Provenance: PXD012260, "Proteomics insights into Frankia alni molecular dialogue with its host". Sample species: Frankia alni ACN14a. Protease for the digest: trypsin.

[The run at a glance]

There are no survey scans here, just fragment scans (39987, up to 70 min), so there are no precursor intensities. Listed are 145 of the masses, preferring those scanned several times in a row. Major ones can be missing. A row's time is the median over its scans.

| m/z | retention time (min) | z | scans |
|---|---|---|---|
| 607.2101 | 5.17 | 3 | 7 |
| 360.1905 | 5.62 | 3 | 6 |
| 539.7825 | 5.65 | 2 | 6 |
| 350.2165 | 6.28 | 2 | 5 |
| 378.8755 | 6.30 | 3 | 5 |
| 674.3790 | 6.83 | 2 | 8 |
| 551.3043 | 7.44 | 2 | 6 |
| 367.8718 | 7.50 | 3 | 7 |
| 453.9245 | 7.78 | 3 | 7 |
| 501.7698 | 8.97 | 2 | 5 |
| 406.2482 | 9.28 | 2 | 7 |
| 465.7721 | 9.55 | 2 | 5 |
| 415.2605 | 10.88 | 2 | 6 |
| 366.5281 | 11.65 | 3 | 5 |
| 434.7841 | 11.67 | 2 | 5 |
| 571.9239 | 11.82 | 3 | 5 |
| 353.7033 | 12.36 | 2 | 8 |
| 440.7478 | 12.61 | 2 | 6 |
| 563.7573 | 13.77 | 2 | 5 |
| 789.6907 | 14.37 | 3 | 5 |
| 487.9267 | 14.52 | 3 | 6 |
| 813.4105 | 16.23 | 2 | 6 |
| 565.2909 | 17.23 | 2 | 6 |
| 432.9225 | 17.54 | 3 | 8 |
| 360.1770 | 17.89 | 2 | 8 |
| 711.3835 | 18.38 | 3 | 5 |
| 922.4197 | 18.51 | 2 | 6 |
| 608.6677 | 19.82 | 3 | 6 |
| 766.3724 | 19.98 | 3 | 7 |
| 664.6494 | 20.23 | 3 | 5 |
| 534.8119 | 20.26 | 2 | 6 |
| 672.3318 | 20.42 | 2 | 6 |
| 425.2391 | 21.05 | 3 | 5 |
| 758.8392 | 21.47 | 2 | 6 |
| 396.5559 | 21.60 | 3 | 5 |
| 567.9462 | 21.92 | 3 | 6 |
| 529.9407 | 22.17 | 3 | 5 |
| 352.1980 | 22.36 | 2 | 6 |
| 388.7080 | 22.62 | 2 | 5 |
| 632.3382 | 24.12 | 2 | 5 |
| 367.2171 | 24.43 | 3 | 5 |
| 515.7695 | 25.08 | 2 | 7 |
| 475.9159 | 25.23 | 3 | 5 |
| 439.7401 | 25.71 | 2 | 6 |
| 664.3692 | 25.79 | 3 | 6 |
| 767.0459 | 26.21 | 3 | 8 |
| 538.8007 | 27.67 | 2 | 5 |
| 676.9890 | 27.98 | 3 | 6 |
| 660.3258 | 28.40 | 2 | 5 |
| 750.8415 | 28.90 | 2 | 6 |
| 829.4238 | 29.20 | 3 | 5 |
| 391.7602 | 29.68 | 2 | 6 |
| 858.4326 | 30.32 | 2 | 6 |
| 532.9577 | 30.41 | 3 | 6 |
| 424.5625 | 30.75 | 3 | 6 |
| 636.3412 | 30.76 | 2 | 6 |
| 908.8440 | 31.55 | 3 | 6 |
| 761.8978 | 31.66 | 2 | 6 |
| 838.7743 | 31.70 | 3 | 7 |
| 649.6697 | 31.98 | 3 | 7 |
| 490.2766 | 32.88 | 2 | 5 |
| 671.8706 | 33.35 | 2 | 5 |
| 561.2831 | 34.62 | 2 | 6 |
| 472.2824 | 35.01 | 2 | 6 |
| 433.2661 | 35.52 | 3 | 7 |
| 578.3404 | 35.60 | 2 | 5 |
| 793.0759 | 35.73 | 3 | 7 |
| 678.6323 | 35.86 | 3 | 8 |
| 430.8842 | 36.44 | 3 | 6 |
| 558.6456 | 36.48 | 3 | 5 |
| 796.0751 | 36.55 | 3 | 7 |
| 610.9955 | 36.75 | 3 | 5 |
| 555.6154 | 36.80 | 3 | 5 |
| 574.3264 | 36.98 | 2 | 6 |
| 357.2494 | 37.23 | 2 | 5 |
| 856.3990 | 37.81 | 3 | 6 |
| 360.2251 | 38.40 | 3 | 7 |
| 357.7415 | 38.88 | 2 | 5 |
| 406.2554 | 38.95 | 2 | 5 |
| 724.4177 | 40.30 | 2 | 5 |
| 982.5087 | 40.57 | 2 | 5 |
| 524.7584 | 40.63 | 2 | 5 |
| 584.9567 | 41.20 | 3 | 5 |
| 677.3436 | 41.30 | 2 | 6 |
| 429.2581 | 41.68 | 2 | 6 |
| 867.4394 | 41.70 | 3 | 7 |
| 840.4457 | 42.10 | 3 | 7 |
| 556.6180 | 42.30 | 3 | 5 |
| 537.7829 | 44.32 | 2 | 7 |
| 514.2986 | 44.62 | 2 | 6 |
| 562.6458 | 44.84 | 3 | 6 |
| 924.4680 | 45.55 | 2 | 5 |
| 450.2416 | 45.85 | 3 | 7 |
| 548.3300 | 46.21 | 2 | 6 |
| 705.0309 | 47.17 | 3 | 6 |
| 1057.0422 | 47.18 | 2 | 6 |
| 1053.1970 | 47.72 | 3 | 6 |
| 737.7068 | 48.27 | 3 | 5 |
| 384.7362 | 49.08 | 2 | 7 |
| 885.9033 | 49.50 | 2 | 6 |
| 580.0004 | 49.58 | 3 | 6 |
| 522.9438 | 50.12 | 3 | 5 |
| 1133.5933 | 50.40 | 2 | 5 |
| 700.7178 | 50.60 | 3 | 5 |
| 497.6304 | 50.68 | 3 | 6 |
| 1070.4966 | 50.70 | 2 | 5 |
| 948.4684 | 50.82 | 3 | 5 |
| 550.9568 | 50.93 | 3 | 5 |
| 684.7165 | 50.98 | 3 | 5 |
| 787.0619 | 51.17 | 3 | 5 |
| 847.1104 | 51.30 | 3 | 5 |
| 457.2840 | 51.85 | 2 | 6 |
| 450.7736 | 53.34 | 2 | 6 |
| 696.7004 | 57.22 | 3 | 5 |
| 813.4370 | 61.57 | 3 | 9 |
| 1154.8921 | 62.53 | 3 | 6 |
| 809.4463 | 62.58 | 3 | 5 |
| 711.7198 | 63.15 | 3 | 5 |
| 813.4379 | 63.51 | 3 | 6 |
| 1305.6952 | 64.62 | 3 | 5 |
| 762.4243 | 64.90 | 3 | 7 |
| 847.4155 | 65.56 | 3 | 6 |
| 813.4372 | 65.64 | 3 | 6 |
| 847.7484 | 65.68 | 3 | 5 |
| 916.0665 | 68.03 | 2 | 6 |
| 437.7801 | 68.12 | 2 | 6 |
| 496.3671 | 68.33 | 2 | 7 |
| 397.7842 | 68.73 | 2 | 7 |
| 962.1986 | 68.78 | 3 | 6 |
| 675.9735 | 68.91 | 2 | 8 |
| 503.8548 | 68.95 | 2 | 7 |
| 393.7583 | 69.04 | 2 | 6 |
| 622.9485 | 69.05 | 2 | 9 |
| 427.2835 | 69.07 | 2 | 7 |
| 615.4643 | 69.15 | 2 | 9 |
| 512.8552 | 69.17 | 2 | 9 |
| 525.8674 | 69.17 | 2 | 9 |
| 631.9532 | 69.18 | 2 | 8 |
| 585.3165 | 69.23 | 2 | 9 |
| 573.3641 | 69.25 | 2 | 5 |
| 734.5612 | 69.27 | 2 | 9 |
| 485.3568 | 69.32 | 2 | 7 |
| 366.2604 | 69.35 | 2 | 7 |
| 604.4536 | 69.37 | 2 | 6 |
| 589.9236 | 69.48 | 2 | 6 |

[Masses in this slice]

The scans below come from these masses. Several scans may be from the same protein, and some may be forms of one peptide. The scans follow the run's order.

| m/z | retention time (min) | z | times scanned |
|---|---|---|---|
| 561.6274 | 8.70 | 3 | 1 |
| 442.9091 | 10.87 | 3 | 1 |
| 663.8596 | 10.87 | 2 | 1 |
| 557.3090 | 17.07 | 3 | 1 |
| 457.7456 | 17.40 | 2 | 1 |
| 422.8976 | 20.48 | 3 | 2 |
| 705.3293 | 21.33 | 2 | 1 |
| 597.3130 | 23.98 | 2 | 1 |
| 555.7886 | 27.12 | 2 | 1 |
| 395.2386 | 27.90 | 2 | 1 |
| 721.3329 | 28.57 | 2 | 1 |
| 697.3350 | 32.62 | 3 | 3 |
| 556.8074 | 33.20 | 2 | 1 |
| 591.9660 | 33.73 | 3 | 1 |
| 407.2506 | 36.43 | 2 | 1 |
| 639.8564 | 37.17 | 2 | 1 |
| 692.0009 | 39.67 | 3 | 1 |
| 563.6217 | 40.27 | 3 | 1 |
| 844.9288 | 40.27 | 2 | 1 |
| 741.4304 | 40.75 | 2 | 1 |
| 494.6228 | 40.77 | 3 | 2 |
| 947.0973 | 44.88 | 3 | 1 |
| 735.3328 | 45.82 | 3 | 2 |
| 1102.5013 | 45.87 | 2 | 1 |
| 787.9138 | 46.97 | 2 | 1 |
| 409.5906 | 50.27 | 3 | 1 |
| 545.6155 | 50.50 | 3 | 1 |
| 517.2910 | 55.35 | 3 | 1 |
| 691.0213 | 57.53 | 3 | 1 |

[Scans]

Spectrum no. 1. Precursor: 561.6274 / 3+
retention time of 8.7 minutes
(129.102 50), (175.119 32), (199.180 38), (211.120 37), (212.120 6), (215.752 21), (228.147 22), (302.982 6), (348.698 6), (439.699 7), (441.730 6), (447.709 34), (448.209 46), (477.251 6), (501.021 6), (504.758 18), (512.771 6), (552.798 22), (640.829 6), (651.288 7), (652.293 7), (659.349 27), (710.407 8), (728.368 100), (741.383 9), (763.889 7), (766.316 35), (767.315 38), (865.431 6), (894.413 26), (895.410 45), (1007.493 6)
Peptide call: ARPSAGRGEAAPSATGAR
Certainty: high, 90%
Peaks accounted for:
* 175.12 = y1
* 659.35 = y7
* 728.37 = y16^2+
* 228.15 = b2
* 348.70 = b7^2+
* 441.73 = b9^2+
* 477.25 = b10^2+
* 512.77 = b11^2+
* 211.12 = b2-NH3
* 865.43 = b9-NH3
* 1007.49 = b11-NH3

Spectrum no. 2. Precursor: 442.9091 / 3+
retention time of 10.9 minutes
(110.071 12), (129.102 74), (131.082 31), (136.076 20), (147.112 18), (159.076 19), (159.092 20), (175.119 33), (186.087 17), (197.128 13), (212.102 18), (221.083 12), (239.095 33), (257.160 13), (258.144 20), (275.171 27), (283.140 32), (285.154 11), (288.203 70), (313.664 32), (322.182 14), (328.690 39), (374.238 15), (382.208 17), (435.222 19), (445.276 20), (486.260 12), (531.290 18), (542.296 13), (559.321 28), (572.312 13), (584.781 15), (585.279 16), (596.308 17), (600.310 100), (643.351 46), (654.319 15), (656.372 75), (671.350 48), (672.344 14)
Peptide call: LRESNAPNAVQK
Certainty: very high, 99%
Peaks accounted for:
* 147.11 = y1
* 275.17 = y2
* 374.24 = y3
* 445.28 = y4
* 559.32 = y5
* 656.37 = y6
* 328.69 = y6^2+
* 486.26 = b4
* 600.31 = b5
* 671.35 = b6
* 129.10 = y1-H2O
* 257.16 = y2-H2O
* 258.14 = y2-NH3
* 542.30 = y5-NH3
* 382.21 = b3-NH3
* 654.32 = b6-NH3
* 572.31 = a5
* 643.35 = a6
* 186.09 = int(NA)
* 212.10 = int(PN)
* 283.14 = int(NAP)
* 285.15 = int(NAV)

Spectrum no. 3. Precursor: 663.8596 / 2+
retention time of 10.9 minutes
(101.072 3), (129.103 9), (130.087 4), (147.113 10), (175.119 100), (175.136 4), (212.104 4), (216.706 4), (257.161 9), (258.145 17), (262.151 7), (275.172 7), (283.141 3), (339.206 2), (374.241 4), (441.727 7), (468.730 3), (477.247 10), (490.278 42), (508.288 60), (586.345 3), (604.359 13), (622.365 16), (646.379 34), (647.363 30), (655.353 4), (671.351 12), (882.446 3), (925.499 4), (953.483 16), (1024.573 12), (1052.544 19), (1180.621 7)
Same neutral mass as scan 2, in a different charge state and at about the same time. The peaks in common include scan 2's b6, y1, y2 and y3.
Peptide call: LRESNAPNAVQK
Certainty: high, 90%
Peaks accounted for:
* 147.11 = y1
* 275.17 = y2
* 374.24 = y3
* 671.35 = b6
* 882.45 = b8
* 441.73 = b8^2+
* 953.48 = b9
* 477.25 = b9^2+
* 1052.54 = b10
* 1180.62 = b11
* 129.10 = y1-H2O
* 130.09 = y1-NH3
* 257.16 = y2-H2O
* 258.15 = y2-NH3
* 468.73 = b9-NH3^2+
* 655.35 = p-NH3^2+
* 283.14 = int(NAP)
* 101.07 = Imm-Q

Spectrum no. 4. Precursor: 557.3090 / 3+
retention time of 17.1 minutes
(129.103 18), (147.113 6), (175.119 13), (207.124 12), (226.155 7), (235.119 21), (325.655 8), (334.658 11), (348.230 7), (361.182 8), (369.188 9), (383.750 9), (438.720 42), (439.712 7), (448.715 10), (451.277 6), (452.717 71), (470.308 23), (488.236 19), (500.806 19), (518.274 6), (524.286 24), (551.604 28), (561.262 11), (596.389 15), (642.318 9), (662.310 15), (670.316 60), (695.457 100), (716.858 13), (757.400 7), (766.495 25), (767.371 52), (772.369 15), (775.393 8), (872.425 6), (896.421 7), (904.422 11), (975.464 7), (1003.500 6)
Peptide call: RPDATEPHAPKPVRV
Certainty: very high, 99%
Peaks accounted for:
* 470.31 = y4
* 695.46 = y6
* 348.23 = y6^2+
* 766.50 = y7
* 383.75 = y7^2+
* 500.81 = y9^2+
* 369.19 = b3
* 670.32 = b6
* 767.37 = b7
* 904.42 = b8
* 452.72 = b8^2+
* 975.46 = b9
* 488.24 = b9^2+
* 642.32 = a6
* 207.12 = int(PH-CO)
* 226.16 = int(PK)
* 235.12 = int(PH)
Likely interfering peptide: HTGRTDVELTAEGER (3+, m/z 557.61): y1 175.12, y3 361.18, y5 561.26, y6 662.31, y7 775.39, b8 896.42, y9 1003.50

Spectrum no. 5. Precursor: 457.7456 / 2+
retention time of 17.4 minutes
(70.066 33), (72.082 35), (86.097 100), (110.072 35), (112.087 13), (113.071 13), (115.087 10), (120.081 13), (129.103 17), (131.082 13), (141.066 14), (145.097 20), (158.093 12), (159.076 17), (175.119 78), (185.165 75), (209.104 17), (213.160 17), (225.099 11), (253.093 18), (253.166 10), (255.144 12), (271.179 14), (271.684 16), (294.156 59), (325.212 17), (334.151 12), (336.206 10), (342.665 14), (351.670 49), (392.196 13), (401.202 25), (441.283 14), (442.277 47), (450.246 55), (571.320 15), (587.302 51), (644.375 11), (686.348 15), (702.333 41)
Peptide call: LVDHGAFR
Certainty: very high, 99%
Peaks accounted for:
* 175.12 = y1
* 450.25 = y4
* 587.30 = y5
* 294.16 = y5^2+
* 702.33 = y6
* 351.67 = y6^2+
* 401.20 = y7^2+
* 213.16 = b2
* 158.09 = y1-NH3
* 342.67 = y6-H2O^2+
* 392.20 = y7-H2O^2+
* 185.17 = a2
* 225.10 = int(DH-CO)
* 253.09 = int(DH)
* 72.08 = Imm-V
* 86.10 = Imm-L/I
* 110.07 = Imm-H
* 112.09 = Imm-R-NH3
* 120.08 = Imm-F

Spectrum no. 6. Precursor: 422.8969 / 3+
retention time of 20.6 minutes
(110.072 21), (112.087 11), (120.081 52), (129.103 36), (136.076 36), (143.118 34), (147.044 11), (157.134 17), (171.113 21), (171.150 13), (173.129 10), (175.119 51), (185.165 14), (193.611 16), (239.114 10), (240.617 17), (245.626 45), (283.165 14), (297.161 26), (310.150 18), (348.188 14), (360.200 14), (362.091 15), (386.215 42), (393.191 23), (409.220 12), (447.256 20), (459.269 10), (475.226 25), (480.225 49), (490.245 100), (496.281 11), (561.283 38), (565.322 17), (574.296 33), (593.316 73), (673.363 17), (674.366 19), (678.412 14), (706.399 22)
Peptide call: RHGELLAPSMR
Certainty: very high, 99%
Peaks accounted for:
* 175.12 = y1
* 393.19 = y3
* 490.25 = y4
* 245.63 = y4^2+
* 561.28 = y5
* 674.37 = y6
* 240.62 = b4^2+
* 593.32 = b5
* 297.16 = b5^2+
* 706.40 = b6
* 565.32 = a5
* 110.07 = Imm-H
* 112.09 = Imm-R-NH3

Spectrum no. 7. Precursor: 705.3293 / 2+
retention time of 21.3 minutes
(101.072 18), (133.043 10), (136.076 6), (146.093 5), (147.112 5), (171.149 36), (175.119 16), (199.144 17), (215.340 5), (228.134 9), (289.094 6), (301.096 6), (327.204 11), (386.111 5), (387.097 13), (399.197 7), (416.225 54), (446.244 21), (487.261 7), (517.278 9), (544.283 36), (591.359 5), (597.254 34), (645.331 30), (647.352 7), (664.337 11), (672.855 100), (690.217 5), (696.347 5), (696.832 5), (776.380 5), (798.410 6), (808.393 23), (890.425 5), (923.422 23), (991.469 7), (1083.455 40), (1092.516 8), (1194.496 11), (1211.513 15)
Peptide call: VVQC[Carbamidomethyl]DYTGAPGSR
Certainty: very high, 99%
Peaks accounted for:
* 175.12 = y1
* 416.23 = y4
* 487.26 = y5
* 544.28 = y6
* 645.33 = y7
* 808.39 = y8
* 923.42 = y9
* 1083.46 = y10
* 1211.51 = y11
* 199.14 = b2
* 327.20 = b3
* 399.20 = y4-NH3
* 597.25 = y11-H2O^2+
* 171.15 = a2
* 228.13 = int(VQ)
* 289.09 = int(QC[Carbamidomethyl])
* 101.07 = Imm-Q
* 133.04 = Imm-C(cam)
* 136.08 = Imm-Y

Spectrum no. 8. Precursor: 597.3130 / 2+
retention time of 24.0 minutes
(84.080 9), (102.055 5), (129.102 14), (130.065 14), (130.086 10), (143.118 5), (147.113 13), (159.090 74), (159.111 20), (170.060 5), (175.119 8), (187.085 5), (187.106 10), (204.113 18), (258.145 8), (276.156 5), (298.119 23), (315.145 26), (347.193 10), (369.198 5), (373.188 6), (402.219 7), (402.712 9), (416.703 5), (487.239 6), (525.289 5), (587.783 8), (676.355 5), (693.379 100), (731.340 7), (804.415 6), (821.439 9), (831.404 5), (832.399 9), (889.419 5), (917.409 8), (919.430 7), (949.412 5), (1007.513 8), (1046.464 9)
Peptide call: SVWQPAGVHGR
Certainty: very high, 99%
Peaks accounted for:
* 175.12 = y1
* 369.20 = y3
* 525.29 = y5
* 693.38 = y7
* 347.19 = y7^2+
* 821.44 = y8
* 1007.51 = y9
* 187.11 = b2
* 373.19 = b3
* 676.36 = y7-NH3
* 804.42 = y8-NH3
* 402.71 = y8-NH3^2+
* 159.11 = a2
* 315.15 = int(WQ)
* 159.09 = Imm-W

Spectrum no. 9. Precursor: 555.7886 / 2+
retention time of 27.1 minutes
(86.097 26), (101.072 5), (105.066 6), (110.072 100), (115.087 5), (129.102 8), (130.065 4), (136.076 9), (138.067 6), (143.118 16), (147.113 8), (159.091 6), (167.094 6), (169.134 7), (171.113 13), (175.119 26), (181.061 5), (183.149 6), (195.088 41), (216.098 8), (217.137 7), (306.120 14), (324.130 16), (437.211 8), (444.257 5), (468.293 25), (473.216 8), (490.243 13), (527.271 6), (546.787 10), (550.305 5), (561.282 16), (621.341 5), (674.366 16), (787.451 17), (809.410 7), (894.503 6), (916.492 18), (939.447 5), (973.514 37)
Compared with scan 6, this peptide measures about 156.11 Da lighter. The peaks in common include that scan's y1, y4, y5 and y6. Shifted by that mass: that scan's b5 to 437.21 (b4 here), b6 to 550.31 (b5 here).
Peptide call: HGELLAPSMR
Certainty: very high, 99%
Peaks accounted for:
* 175.12 = y1
* 490.24 = y4
* 561.28 = y5
* 674.37 = y6
* 787.45 = y7
* 916.49 = y8
* 973.51 = y9
* 195.09 = b2
* 324.13 = b3
* 437.21 = b4
* 550.31 = b5
* 621.34 = b6
* 473.22 = y4-NH3
* 306.12 = b3-H2O
* 167.09 = a2
* 546.79 = p-H2O^2+
* 86.10 = Imm-L/I
* 110.07 = Imm-H

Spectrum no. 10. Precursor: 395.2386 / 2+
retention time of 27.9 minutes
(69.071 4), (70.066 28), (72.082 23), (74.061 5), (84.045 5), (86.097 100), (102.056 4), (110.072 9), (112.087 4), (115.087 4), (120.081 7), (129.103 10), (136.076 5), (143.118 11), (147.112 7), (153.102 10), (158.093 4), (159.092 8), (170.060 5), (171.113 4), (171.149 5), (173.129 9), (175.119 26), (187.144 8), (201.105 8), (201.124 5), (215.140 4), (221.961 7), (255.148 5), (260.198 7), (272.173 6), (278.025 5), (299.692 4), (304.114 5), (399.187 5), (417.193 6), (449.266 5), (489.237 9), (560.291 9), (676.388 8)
Peptide call: ISDTIIK
Certainty: very high, 99%
Peaks accounted for:
* 147.11 = y1
* 260.20 = y2
* 676.39 = y6
* 201.12 = b2
* 417.19 = b4
* 129.10 = y1-H2O
* 399.19 = b4-H2O
* 173.13 = a2
* 304.11 = int(SDT)
* 74.06 = Imm-T
* 86.10 = Imm-L/I

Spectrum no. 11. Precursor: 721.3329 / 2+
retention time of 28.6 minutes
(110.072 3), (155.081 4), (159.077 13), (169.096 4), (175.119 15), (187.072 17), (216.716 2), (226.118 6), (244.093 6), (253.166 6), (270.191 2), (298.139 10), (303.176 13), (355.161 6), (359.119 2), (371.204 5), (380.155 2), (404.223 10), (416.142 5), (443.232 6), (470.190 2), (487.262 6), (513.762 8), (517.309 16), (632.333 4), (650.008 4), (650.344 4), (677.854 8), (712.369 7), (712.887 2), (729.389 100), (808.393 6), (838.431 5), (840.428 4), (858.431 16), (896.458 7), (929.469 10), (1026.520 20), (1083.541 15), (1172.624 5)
Peptide call: DAGDGPAEPDITQR
Certainty: very high, 99%
Peaks accounted for:
* 175.12 = y1
* 303.18 = y2
* 404.22 = y3
* 517.31 = y4
* 632.33 = y5
* 729.39 = y6
* 858.43 = y7
* 929.47 = y8
* 1026.52 = y9
* 513.76 = y9^2+
* 1083.54 = y10
* 187.07 = b2
* 244.09 = b3
* 359.12 = b4
* 416.14 = b5
* 712.37 = y6-NH3
* 840.43 = y7-H2O
* 159.08 = a2
* 155.08 = int(GP)
* 169.10 = int(PA)
* 226.12 = int(GPA)
* 298.14 = int(PAE)
* 355.16 = int(GPAE)

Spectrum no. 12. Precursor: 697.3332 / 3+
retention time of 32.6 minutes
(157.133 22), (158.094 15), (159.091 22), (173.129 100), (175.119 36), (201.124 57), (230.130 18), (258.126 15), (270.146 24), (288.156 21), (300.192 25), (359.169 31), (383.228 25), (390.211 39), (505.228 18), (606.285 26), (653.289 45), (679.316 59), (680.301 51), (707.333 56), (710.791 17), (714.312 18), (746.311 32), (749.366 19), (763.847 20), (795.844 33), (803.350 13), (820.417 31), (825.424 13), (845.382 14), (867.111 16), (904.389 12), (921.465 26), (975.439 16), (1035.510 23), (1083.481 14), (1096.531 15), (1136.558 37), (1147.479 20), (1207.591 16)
Peptide call: TVSLVVADSAGDATHEM[Oxidation]SAGR
Certainty: very high, 99%
Peaks accounted for:
* 175.12 = y1
* 390.21 = y4
* 803.35 = y7
* 904.39 = y8
* 975.44 = y9
* 1147.48 = y11
* 653.29 = y13^2+
* 710.79 = y14^2+
* 746.31 = y15^2+
* 795.84 = y16^2+
* 845.38 = y17^2+
* 201.12 = b2
* 288.16 = b3
* 158.09 = y1-NH3
* 1083.48 = y11-CH4SO
* 714.31 = y15-CH4SO^2+
* 763.85 = y16-CH4SO^2+
* 270.15 = b3-H2O
* 383.23 = b4-H2O
* 173.13 = a2
* 300.19 = int(VSL)

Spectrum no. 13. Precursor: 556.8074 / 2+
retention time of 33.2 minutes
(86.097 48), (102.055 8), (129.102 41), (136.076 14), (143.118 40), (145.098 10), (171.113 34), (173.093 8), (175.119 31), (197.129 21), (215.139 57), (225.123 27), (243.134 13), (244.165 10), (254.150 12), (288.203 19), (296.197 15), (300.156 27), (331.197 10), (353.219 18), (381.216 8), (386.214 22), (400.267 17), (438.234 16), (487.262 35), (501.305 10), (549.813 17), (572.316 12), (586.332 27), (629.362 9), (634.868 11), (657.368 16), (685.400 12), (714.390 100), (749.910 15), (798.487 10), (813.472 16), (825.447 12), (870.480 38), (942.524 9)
Peptide call: ELGVGAVTGPGR
Certainty: very high, 99%
Peaks accounted for:
* 175.12 = y1
* 386.21 = y4
* 487.26 = y5
* 586.33 = y6
* 657.37 = y7
* 714.39 = y8
* 870.48 = y10
* 243.13 = b2
* 300.16 = b3
* 225.12 = b2-H2O
* 381.22 = b4-H2O
* 438.23 = b5-H2O
* 102.06 = a1
* 215.14 = a2
* 86.10 = Imm-L/I
Likely interfering peptide: VAEAIQGLSPK (2+, m/z 556.82): b2 171.11, y2 244.17, y3 331.20, y5 501.31, y6 629.36, y9 942.52

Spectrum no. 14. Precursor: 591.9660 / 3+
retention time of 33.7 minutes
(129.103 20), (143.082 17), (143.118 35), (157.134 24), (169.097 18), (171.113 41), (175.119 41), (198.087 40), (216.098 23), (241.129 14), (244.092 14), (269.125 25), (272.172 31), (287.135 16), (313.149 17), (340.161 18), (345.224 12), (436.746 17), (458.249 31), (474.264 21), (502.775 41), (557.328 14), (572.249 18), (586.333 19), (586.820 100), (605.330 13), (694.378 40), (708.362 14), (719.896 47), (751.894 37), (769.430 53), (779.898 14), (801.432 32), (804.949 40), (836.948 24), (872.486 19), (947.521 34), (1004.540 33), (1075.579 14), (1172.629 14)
Peptide call: AGSAAAGDPAGPGVHVWPR at M+1
Certainty: very high, 99%
Peaks accounted for:
* 175.12 = y1
* 272.17 = y2
* 458.25 = y3
* 694.38 = y5
* 947.52 = y8
* 474.26 = y8^2+
* 1004.54 = y9
* 502.78 = y9^2+
* 1075.58 = y10
* 1172.63 = y11
* 586.82 = y11^2+
* 708.36 = y14^2+
* 216.10 = b3
* 287.14 = b4
* 198.09 = b3-H2O
* 269.13 = b4-H2O
* 340.16 = b5-H2O
* 143.08 = int(AA)
* 169.10 = int(PA)
* 244.09 = int(AGD)

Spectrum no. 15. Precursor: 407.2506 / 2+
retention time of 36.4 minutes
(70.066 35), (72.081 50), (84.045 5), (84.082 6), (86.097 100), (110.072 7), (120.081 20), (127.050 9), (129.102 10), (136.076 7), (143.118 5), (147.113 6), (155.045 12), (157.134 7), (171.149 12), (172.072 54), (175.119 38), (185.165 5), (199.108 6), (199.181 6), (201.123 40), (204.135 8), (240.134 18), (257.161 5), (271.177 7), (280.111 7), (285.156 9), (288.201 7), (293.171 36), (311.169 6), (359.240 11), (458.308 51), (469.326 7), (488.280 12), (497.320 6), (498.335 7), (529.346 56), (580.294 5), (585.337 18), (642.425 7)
Peptide call: GNIAGLIR
Certainty: very high, 99%
Peaks accounted for:
* 175.12 = y1
* 288.20 = y2
* 458.31 = y4
* 529.35 = y5
* 642.43 = y6
* 172.07 = b2
* 285.16 = b3
* 271.18 = y2-NH3
* 155.05 = b2-NH3
* 257.16 = a3
* 86.10 = Imm-L/I

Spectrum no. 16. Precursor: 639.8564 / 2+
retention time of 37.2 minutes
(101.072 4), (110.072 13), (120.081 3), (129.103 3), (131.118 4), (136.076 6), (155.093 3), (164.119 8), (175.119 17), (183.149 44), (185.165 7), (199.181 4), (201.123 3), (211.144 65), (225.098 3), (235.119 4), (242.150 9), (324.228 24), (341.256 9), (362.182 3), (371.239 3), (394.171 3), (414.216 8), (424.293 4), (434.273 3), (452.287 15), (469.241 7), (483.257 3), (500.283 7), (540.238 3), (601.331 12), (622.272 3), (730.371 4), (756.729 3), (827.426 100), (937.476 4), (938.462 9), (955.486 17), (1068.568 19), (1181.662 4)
Peptide call: PLLQPETPVER
Certainty: very high, 99%
Peaks accounted for:
* 175.12 = y1
* 500.28 = y4
* 601.33 = y5
* 730.37 = y6
* 827.43 = y7
* 414.22 = y7^2+
* 955.49 = y8
* 1068.57 = y9
* 1181.66 = y10
* 211.14 = b2
* 324.23 = b3
* 452.29 = b4
* 483.26 = y4-NH3
* 937.48 = y8-H2O
* 938.46 = y8-NH3
* 469.24 = y8-H2O^2+
* 434.27 = b4-H2O
* 183.15 = a2
* 424.29 = a4
* 242.15 = int(LQ)
* 101.07 = Imm-Q

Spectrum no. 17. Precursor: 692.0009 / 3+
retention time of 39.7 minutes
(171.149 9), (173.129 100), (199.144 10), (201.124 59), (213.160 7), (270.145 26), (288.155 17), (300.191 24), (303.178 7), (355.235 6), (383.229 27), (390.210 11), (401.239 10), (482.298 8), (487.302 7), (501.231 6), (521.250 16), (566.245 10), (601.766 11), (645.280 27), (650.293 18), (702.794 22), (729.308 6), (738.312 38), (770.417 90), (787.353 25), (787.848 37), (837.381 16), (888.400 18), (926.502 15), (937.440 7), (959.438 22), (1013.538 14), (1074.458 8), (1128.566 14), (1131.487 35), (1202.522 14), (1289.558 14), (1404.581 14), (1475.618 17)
Compared with scan 12, the neutral mass is about 16.00 Da lighter. Recurring here: scan 12's b2, b3 and y4. Moved by the same mass, divided by the ion's charge: that scan's y7 to 787.35, y8 to 888.40, y9 to 959.44, y11 to 1131.49, y13^2+ to 645.28.
Peptide call: TVSLVVADSAGDATHEMSAGR
Certainty: very high, 99%
Peaks accounted for:
* 303.18 = y3
* 390.21 = y4
* 521.25 = y5
* 650.29 = y6
* 787.35 = y7
* 888.40 = y8
* 959.44 = y9
* 1074.46 = y10
* 1131.49 = y11
* 566.25 = y11^2+
* 1202.52 = y12
* 601.77 = y12^2+
* 1289.56 = y13
* 645.28 = y13^2+
* 1404.58 = y14
* 702.79 = y14^2+
* 1475.62 = y15
* 738.31 = y15^2+
* 787.85 = y16^2+
* 837.38 = y17^2+
* 937.44 = y19^2+
* 201.12 = b2
* 288.16 = b3
* 401.24 = b4
* 729.31 = y15-H2O^2+
* 270.15 = b3-H2O
* 383.23 = b4-H2O
* 482.30 = b5-H2O
* 173.13 = a2
* 171.15 = int(VV-CO)
* 199.14 = int(VV)
* 213.16 = int(LV)
* 300.19 = int(VSL)
Likely interfering peptide: AALDSGVPADAIAGR (2+, m/z 692.36): y5 487.30, y8 770.42, y10 926.50, y11 1013.54, y12 1128.57

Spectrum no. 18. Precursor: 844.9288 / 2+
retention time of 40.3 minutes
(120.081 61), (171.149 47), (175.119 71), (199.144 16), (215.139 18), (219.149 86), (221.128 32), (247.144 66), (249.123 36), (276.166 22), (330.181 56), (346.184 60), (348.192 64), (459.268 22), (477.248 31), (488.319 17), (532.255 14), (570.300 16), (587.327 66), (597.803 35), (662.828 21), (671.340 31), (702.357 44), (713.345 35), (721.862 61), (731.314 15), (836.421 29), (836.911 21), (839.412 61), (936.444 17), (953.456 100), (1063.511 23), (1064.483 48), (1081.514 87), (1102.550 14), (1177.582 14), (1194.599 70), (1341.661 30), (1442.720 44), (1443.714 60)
Peptide call: FVTFLQNHDQIGNR
Certainty: very high, 99%
Peaks accounted for:
* 175.12 = y1
* 346.18 = y3
* 459.27 = y4
* 587.33 = y5
* 702.36 = y6
* 839.41 = y7
* 953.46 = y8
* 1081.51 = y9
* 1194.60 = y10
* 597.80 = y10^2+
* 1341.66 = y11
* 671.34 = y11^2+
* 1442.72 = y12
* 721.86 = y12^2+
* 247.14 = b2
* 348.19 = b3
* 570.30 = y5-NH3
* 1063.51 = y9-H2O
* 1064.48 = y9-NH3
* 532.26 = y9-H2O^2+
* 1177.58 = y10-NH3
* 662.83 = y11-NH3^2+
* 713.35 = y12-NH3^2+
* 330.18 = b3-H2O
* 477.25 = b4-H2O
* 219.15 = a2
* 836.42 = p-NH3^2+
* 221.13 = int(TF-CO)
* 249.12 = int(TF)
* 120.08 = Imm-F
* 1443.71 = y12 13C

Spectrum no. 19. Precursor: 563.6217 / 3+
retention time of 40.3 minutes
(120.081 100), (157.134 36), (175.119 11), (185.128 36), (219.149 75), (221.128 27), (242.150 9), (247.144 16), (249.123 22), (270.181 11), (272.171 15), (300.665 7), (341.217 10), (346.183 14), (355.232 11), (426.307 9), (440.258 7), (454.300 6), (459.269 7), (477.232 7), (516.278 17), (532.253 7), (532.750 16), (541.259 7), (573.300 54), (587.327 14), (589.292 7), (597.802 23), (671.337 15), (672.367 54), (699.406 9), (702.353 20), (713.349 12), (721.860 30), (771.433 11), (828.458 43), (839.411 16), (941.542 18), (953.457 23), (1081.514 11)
The same neutral mass as scan 18, at another charge and at about the same time. The peaks in common include scan 18's y5, y6, y7, y8, y9, y10^2+, y11^2+ and y12^2+.
Peptide call: FVTFLQNHDQIGNR
Certainty: very high, 99%
Peaks accounted for:
* 175.12 = y1
* 346.18 = y3
* 459.27 = y4
* 587.33 = y5
* 702.35 = y6
* 839.41 = y7
* 953.46 = y8
* 477.23 = y8^2+
* 1081.51 = y9
* 541.26 = y9^2+
* 597.80 = y10^2+
* 671.34 = y11^2+
* 721.86 = y12^2+
* 247.14 = b2
* 532.25 = y9-H2O^2+
* 532.75 = y9-NH3^2+
* 589.29 = y10-NH3^2+
* 713.35 = y12-NH3^2+
* 219.15 = a2
* 221.13 = int(TF-CO)
* 242.15 = int(LQ)
* 249.12 = int(TF)
* 120.08 = Imm-F

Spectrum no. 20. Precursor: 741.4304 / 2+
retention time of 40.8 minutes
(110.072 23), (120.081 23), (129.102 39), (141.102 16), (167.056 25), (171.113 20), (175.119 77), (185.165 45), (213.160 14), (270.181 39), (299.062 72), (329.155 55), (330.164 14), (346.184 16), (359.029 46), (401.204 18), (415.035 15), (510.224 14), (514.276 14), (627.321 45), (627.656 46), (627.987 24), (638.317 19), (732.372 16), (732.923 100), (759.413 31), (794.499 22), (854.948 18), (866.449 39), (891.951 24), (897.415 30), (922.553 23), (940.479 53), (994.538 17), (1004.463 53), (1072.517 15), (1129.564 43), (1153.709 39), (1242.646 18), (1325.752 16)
Peptide call: RGDVAIVVNLAAQR
Certainty: low, 60%
Close rivals: another sequence or form (low, 40%)
Peaks accounted for:
* 175.12 = y1
* 1153.71 = y11
* 1325.75 = y13
* 329.16 = b3
* 732.92 = p-NH3^2+
Likely interfering peptide: LGVAPPEADKIGPTDGATAIGGGR (3+, m/z 740.73): b2 171.11, b3 270.18, y4 346.18, y9 759.41, y13 1129.56, y14 1242.65

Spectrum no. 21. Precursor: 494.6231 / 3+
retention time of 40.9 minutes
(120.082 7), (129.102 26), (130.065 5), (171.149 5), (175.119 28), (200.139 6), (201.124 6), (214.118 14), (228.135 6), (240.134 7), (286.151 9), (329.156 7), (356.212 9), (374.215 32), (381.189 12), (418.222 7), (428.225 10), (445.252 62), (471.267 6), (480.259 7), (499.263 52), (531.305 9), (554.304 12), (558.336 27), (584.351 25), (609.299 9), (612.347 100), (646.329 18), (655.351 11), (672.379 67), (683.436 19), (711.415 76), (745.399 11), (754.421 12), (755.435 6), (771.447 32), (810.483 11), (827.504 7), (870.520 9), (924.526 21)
Peptide call: RGDVAIVVNLAAQR
Certainty: very high, 99%
Peaks accounted for:
* 175.12 = y1
* 374.22 = y3
* 445.25 = y4
* 558.34 = y5
* 672.38 = y6
* 771.45 = y7
* 870.52 = y8
* 329.16 = b3
* 428.23 = b4
* 499.26 = b5
* 612.35 = b6
* 711.42 = b7
* 356.21 = b7^2+
* 810.48 = b8
* 924.53 = b9
* 286.15 = y2-NH3
* 655.35 = y6-NH3
* 754.42 = y7-NH3
* 471.27 = a5
* 584.35 = a6
* 200.14 = int(NL-CO)
* 214.12 = int(VN)
* 228.14 = int(NL)

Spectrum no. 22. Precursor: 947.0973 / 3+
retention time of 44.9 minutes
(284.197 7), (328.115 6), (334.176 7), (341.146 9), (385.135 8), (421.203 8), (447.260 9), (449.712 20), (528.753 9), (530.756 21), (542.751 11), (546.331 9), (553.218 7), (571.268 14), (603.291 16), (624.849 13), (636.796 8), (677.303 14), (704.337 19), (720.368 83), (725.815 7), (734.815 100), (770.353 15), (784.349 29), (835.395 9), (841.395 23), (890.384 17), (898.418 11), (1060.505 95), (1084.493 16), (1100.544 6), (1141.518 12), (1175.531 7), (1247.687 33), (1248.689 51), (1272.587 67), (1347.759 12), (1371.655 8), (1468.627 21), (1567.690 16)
Peptide call: RAEFAEHGWGPDDVPDPQDPATFER
Certainty: very high, 99%
Peaks accounted for:
* 720.37 = y6
* 835.40 = y7
* 1060.51 = y9
* 530.76 = y9^2+
* 1175.53 = y10
* 1272.59 = y11
* 636.80 = y11^2+
* 1371.66 = y12
* 704.34 = b6
* 841.40 = b7
* 421.20 = b7^2+
* 898.42 = b8
* 449.71 = b8^2+
* 1084.49 = b9
* 542.75 = b9^2+
* 1141.52 = b10
* 571.27 = b10^2+
* 677.30 = b12^2+
* 1468.63 = b13
* 734.82 = b13^2+
* 1567.69 = b14
* 784.35 = b14^2+
* 890.38 = b16^2+
* 725.82 = b13-H2O^2+
* 328.12 = int(PDD)
* 341.15 = int(DPQ)
* 385.14 = int(GPDD)

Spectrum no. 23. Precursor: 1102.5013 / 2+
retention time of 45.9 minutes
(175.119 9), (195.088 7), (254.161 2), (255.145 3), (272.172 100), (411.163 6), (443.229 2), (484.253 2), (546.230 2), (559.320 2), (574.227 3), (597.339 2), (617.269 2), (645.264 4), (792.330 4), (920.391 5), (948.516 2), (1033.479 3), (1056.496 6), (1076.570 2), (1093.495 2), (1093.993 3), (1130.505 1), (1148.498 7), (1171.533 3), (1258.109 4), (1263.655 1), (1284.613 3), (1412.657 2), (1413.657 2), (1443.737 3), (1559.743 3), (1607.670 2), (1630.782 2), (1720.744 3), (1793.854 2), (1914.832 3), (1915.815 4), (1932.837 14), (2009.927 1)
Peptide call: HGTDYAFQLDGGSEELPDPR
Certainty: very high, 99%
Peaks accounted for:
* 175.12 = y1
* 272.17 = y2
* 484.25 = y4
* 597.34 = y5
* 1056.50 = y10
* 1171.53 = y11
* 1284.61 = y12
* 1412.66 = y13
* 1559.74 = y14
* 1630.78 = y15
* 1793.85 = y16
* 2009.93 = y18
* 195.09 = b2
* 411.16 = b4
* 574.23 = b5
* 645.26 = b6
* 792.33 = b7
* 920.39 = b8
* 1033.48 = b9
* 1148.50 = b10
* 1607.67 = b15
* 1720.74 = b16
* 1932.84 = b18
* 254.16 = y2-H2O
* 255.15 = y2-NH3
* 1130.51 = b10-H2O
* 1914.83 = b18-H2O
* 1915.82 = b18-NH3
* 546.23 = a5
* 617.27 = a6
* 1093.50 = p-H2O^2+
* 1093.99 = p-NH3^2+
* 1413.66 = y13 13C

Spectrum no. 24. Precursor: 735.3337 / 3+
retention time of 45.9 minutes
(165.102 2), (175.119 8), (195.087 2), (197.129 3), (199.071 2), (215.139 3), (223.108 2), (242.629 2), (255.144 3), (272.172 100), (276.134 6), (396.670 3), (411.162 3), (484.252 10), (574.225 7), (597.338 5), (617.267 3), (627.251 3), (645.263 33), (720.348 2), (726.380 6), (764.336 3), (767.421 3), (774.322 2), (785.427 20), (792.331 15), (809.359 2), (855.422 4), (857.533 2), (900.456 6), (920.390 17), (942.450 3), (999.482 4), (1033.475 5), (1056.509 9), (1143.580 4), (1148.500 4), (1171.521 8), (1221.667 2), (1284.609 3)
Same neutral mass as scan 23, in a different charge state and at about the same time. Shared peaks include that scan's b9, b10, y1, y2, y4, y5, y11 and y12.
Peptide call: HGTDYAFQLDGGSEELPDPR
Certainty: very high, 99%
Peaks accounted for:
* 175.12 = y1
* 272.17 = y2
* 484.25 = y4
* 242.63 = y4^2+
* 597.34 = y5
* 726.38 = y6
* 855.42 = y7
* 942.45 = y8
* 999.48 = y9
* 1171.52 = y11
* 1284.61 = y12
* 195.09 = b2
* 411.16 = b4
* 574.23 = b5
* 645.26 = b6
* 792.33 = b7
* 396.67 = b7^2+
* 920.39 = b8
* 1033.48 = b9
* 1148.50 = b10
* 255.14 = y2-NH3
* 627.25 = b6-H2O
* 774.32 = b7-H2O
* 617.27 = a6
* 764.34 = a7
* 276.13 = int(FQ)

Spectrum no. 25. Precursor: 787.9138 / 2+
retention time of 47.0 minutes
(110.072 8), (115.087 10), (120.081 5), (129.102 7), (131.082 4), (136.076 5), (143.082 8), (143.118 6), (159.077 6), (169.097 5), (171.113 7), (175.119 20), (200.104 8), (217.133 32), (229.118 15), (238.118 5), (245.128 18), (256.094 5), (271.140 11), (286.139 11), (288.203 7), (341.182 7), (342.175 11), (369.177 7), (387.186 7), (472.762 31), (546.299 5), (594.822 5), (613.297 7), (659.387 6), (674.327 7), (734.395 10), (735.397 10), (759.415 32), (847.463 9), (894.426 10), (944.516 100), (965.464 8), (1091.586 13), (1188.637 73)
Peptide call: LDGTPFPSTAQLATR
Certainty: very high, 99%
Peaks accounted for:
* 175.12 = y1
* 659.39 = y6
* 847.46 = y8
* 944.52 = y9
* 472.76 = y9^2+
* 1091.59 = y10
* 546.30 = y10^2+
* 1188.64 = y11
* 594.82 = y11^2+
* 229.12 = b2
* 286.14 = b3
* 387.19 = b4
* 369.18 = b4-H2O
* 613.30 = b6-H2O
* 131.08 = int(GT-CO)
* 159.08 = int(GT)
* 200.10 = int(AQ)
* 217.13 = int(PF-CO)
* 245.13 = int(PF)
* 120.08 = Imm-F

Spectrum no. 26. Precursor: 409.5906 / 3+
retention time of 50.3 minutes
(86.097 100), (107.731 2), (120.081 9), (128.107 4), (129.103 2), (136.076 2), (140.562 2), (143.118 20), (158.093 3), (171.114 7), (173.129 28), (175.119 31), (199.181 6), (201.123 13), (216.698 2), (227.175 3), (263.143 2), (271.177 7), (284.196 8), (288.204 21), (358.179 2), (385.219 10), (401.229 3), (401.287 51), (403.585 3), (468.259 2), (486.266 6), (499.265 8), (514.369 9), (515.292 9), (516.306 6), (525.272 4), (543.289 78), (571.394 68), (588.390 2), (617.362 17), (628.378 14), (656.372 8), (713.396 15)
Peptide call: RLDTGIGLLLR
Certainty: very high, 99%
Peaks accounted for:
* 175.12 = y1
* 288.20 = y2
* 401.29 = y3
* 514.37 = y4
* 571.39 = y5
* 385.22 = b3
* 486.27 = b4
* 543.29 = b5
* 656.37 = b6
* 713.40 = b7
* 158.09 = y1-NH3
* 271.18 = y2-NH3
* 468.26 = b4-H2O
* 263.14 = b5-H2O^2+
* 515.29 = a5
* 628.38 = a6
* 403.59 = p-H2O^3+
* 143.12 = int(GI-CO)
* 171.11 = int(GI)
* 199.18 = int(LL-CO)
* 227.18 = int(LL)
* 284.20 = int(IGL)
* 86.10 = Imm-L/I

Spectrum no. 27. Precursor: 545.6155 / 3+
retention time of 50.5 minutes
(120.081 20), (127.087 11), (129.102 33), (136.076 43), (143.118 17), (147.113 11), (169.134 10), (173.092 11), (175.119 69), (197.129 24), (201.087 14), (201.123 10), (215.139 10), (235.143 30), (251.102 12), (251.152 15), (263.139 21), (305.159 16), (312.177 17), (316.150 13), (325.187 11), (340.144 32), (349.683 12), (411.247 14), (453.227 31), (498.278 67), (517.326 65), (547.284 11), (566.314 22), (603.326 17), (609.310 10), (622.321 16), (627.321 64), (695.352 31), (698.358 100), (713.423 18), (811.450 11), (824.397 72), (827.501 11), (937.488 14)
Peptide call: AMHLLEEIAESVHR
Certainty: very high, 99%
Peaks accounted for:
* 175.12 = y1
* 312.18 = y2
* 411.25 = y3
* 498.28 = y4
* 627.32 = y5
* 698.36 = y6
* 349.68 = y6^2+
* 811.45 = y7
* 340.14 = b3
* 453.23 = b4
* 566.31 = b5
* 695.35 = b6
* 824.40 = b7
* 937.49 = b8
* 609.31 = y5-H2O
* 305.16 = y5-H2O^2+
* 173.09 = int(AE-CO)
* 201.09 = int(AE)
* 251.15 = int(HL)
* 316.15 = int(ESV)

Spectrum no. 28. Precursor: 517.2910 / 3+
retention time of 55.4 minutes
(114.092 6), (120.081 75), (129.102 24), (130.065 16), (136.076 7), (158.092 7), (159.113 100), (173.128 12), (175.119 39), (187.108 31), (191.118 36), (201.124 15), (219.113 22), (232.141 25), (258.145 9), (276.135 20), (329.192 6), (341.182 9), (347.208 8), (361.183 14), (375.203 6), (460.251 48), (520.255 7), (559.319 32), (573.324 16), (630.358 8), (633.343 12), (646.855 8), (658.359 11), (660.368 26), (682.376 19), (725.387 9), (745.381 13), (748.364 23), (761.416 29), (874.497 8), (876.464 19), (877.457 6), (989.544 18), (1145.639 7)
Peptide call: FATGVTVLTTVVEGR
Certainty: very high, 99%
Peaks accounted for:
* 175.12 = y1
* 232.14 = y2
* 361.18 = y3
* 460.25 = y4
* 559.32 = y5
* 660.37 = y6
* 761.42 = y7
* 874.50 = y8
* 219.11 = b2
* 158.09 = y1-NH3
* 658.36 = b7-H2O
* 191.12 = a2
* 173.13 = int(VT-CO)
* 201.12 = int(VT)
* 120.08 = Imm-F
Likely interfering peptide: SVAFGVLKDLMVDR (3+, m/z 517.29): b2 187.11, b3 258.15, y4 520.26, y5 633.34, y6 748.36, y7 876.46, y8 989.54, y10 1145.64

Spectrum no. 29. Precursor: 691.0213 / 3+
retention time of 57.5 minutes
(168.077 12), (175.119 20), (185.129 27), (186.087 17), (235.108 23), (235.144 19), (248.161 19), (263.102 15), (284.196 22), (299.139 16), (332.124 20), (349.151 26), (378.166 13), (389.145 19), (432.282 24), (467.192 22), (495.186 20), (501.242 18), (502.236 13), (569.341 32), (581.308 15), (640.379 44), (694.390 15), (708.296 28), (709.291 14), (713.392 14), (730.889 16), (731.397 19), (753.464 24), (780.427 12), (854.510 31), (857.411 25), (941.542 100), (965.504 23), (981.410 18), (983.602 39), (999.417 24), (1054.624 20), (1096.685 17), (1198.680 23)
Peptide call: QGYYVDFGSISTLAHALTK
Certainty: very high, 99%
Peaks accounted for:
* 248.16 = y2
* 432.28 = y4
* 569.34 = y5
* 640.38 = y6
* 753.46 = y7
* 854.51 = y8
* 941.54 = y9
* 1054.62 = y10
* 1198.68 = y12
* 730.89 = y14^2+
* 780.43 = y15^2+
* 186.09 = b2
* 349.15 = b3
* 168.08 = b2-H2O
* 332.12 = b3-NH3
* 495.19 = b4-NH3
* 708.30 = b6-H2O
* 999.42 = b9-H2O
* 185.13 = int(LA)
* 235.11 = int(DF-CO)
* 263.10 = int(DF)
* 378.17 = int(YVD)
* 731.40 = y14^2+ 13C

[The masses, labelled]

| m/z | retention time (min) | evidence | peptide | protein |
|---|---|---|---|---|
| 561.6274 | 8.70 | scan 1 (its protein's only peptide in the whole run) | ARPSAGRGEAAPSATGAR | rimO (rests on one peptide) |
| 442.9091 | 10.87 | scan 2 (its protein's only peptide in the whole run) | LRESNAPNAVQK | DUF4245 domain-containing protein (Q0RCQ5) (rests on one peptide) |
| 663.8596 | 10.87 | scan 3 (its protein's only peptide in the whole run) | LRESNAPNAVQK | DUF4245 domain-containing protein (Q0RCQ5) (rests on one peptide) |
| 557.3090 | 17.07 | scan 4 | RPDATEPHAPKPVRV | Gcp-like domain-containing protein (Q0RRM5) |
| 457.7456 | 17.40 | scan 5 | LVDHGAFR | treZ |
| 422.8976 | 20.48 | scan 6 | RHGELLAPSMR | Gcp-like domain-containing protein (Q0RRM5) |
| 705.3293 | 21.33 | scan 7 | VVQC[Carbamidomethyl]DYTGAPGSR | Amidohydrolase-related domain-containing protein (Q0RL91) |
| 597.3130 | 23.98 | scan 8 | SVWQPAGVHGR | treZ |
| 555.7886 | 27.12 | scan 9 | HGELLAPSMR | Gcp-like domain-containing protein (Q0RRM5) |
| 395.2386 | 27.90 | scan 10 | ISDTIIK | DUF8175 domain-containing protein (Q0RUL8) |
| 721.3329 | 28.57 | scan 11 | DAGDGPAEPDITQR | DUF8175 domain-containing protein (Q0RUL8) |
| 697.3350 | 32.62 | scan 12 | TVSLVVADSAGDATHEM[Oxidation]SAGR | treZ |
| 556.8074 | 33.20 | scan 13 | ELGVGAVTGPGR | Gcp-like domain-containing protein (Q0RRM5) |
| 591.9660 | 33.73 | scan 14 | AGSAAAGDPAGPGVHVWPR at M+1 | Gcp-like domain-containing protein (Q0RRM5) |
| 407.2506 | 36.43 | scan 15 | GNIAGLIR | Amidohydrolase-related domain-containing protein (Q0RL91) |
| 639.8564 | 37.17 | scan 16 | PLLQPETPVER | Amidohydrolase-related domain-containing protein (Q0RL91) |
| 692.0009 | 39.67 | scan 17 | TVSLVVADSAGDATHEMSAGR | treZ |
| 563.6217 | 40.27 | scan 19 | FVTFLQNHDQIGNR | treZ |
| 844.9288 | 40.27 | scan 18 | FVTFLQNHDQIGNR | treZ |
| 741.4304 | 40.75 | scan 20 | RGDVAIVVNLAAQR (uncertain) | treZ, if the peptide is right |
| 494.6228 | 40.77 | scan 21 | RGDVAIVVNLAAQR | treZ |
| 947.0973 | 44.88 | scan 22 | RAEFAEHGWGPDDVPDPQDPATFER | treZ |
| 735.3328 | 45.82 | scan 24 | HGTDYAFQLDGGSEELPDPR | treZ |
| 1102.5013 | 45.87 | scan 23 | HGTDYAFQLDGGSEELPDPR | treZ |
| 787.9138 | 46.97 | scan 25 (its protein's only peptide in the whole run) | LDGTPFPSTAQLATR | Guanylate cyclase (Q0RND4) (rests on one peptide) |
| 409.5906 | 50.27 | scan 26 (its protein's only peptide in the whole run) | RLDTGIGLLLR | TetR-family transcriptional regulator (Q0RTL8) (rests on one peptide) |
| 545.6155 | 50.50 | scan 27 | AMHLLEEIAESVHR | treZ |
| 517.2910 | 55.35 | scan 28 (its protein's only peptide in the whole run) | FATGVTVLTTVVEGR | bfl (rests on one peptide) |
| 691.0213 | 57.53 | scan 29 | QGYYVDFGSISTLAHALTK | treZ |

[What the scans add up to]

- Scans 4, 6, 9, 13 and 14: 5 peptides of Gcp-like domain-containing protein (FRAAL1128, Q0RRM5). These scans cover residues 28-46, 56-66, 168-179 and 254-268 of its 268 residues.
- Scans 5, 8, 12, 17, 18, 19, 21, 22, 23, 24, 27 and 29: 9 peptides of Malto-oligosyltrehalose trehalohydrolase (treZ, Q0RNX1). These scans cover residues 13-33, 46-76, 79-86, 260-273, 327-345, 374-387, 450-474 and 530-543 of its 587 residues. Scan 20 may belong here too.
- Scans 7, 15 and 16: 3 peptides of Amidohydrolase-related domain-containing protein (FRAAL3070, Q0RL91). These scans cover residues 47-57, 111-123 and 441-448 of its 451 residues.
- Scans 10 and 11: 2 peptides of DUF8175 domain-containing protein (FRAAL0038, Q0RUL8). These scans cover residues 149-155 and 237-250 of its 265 residues.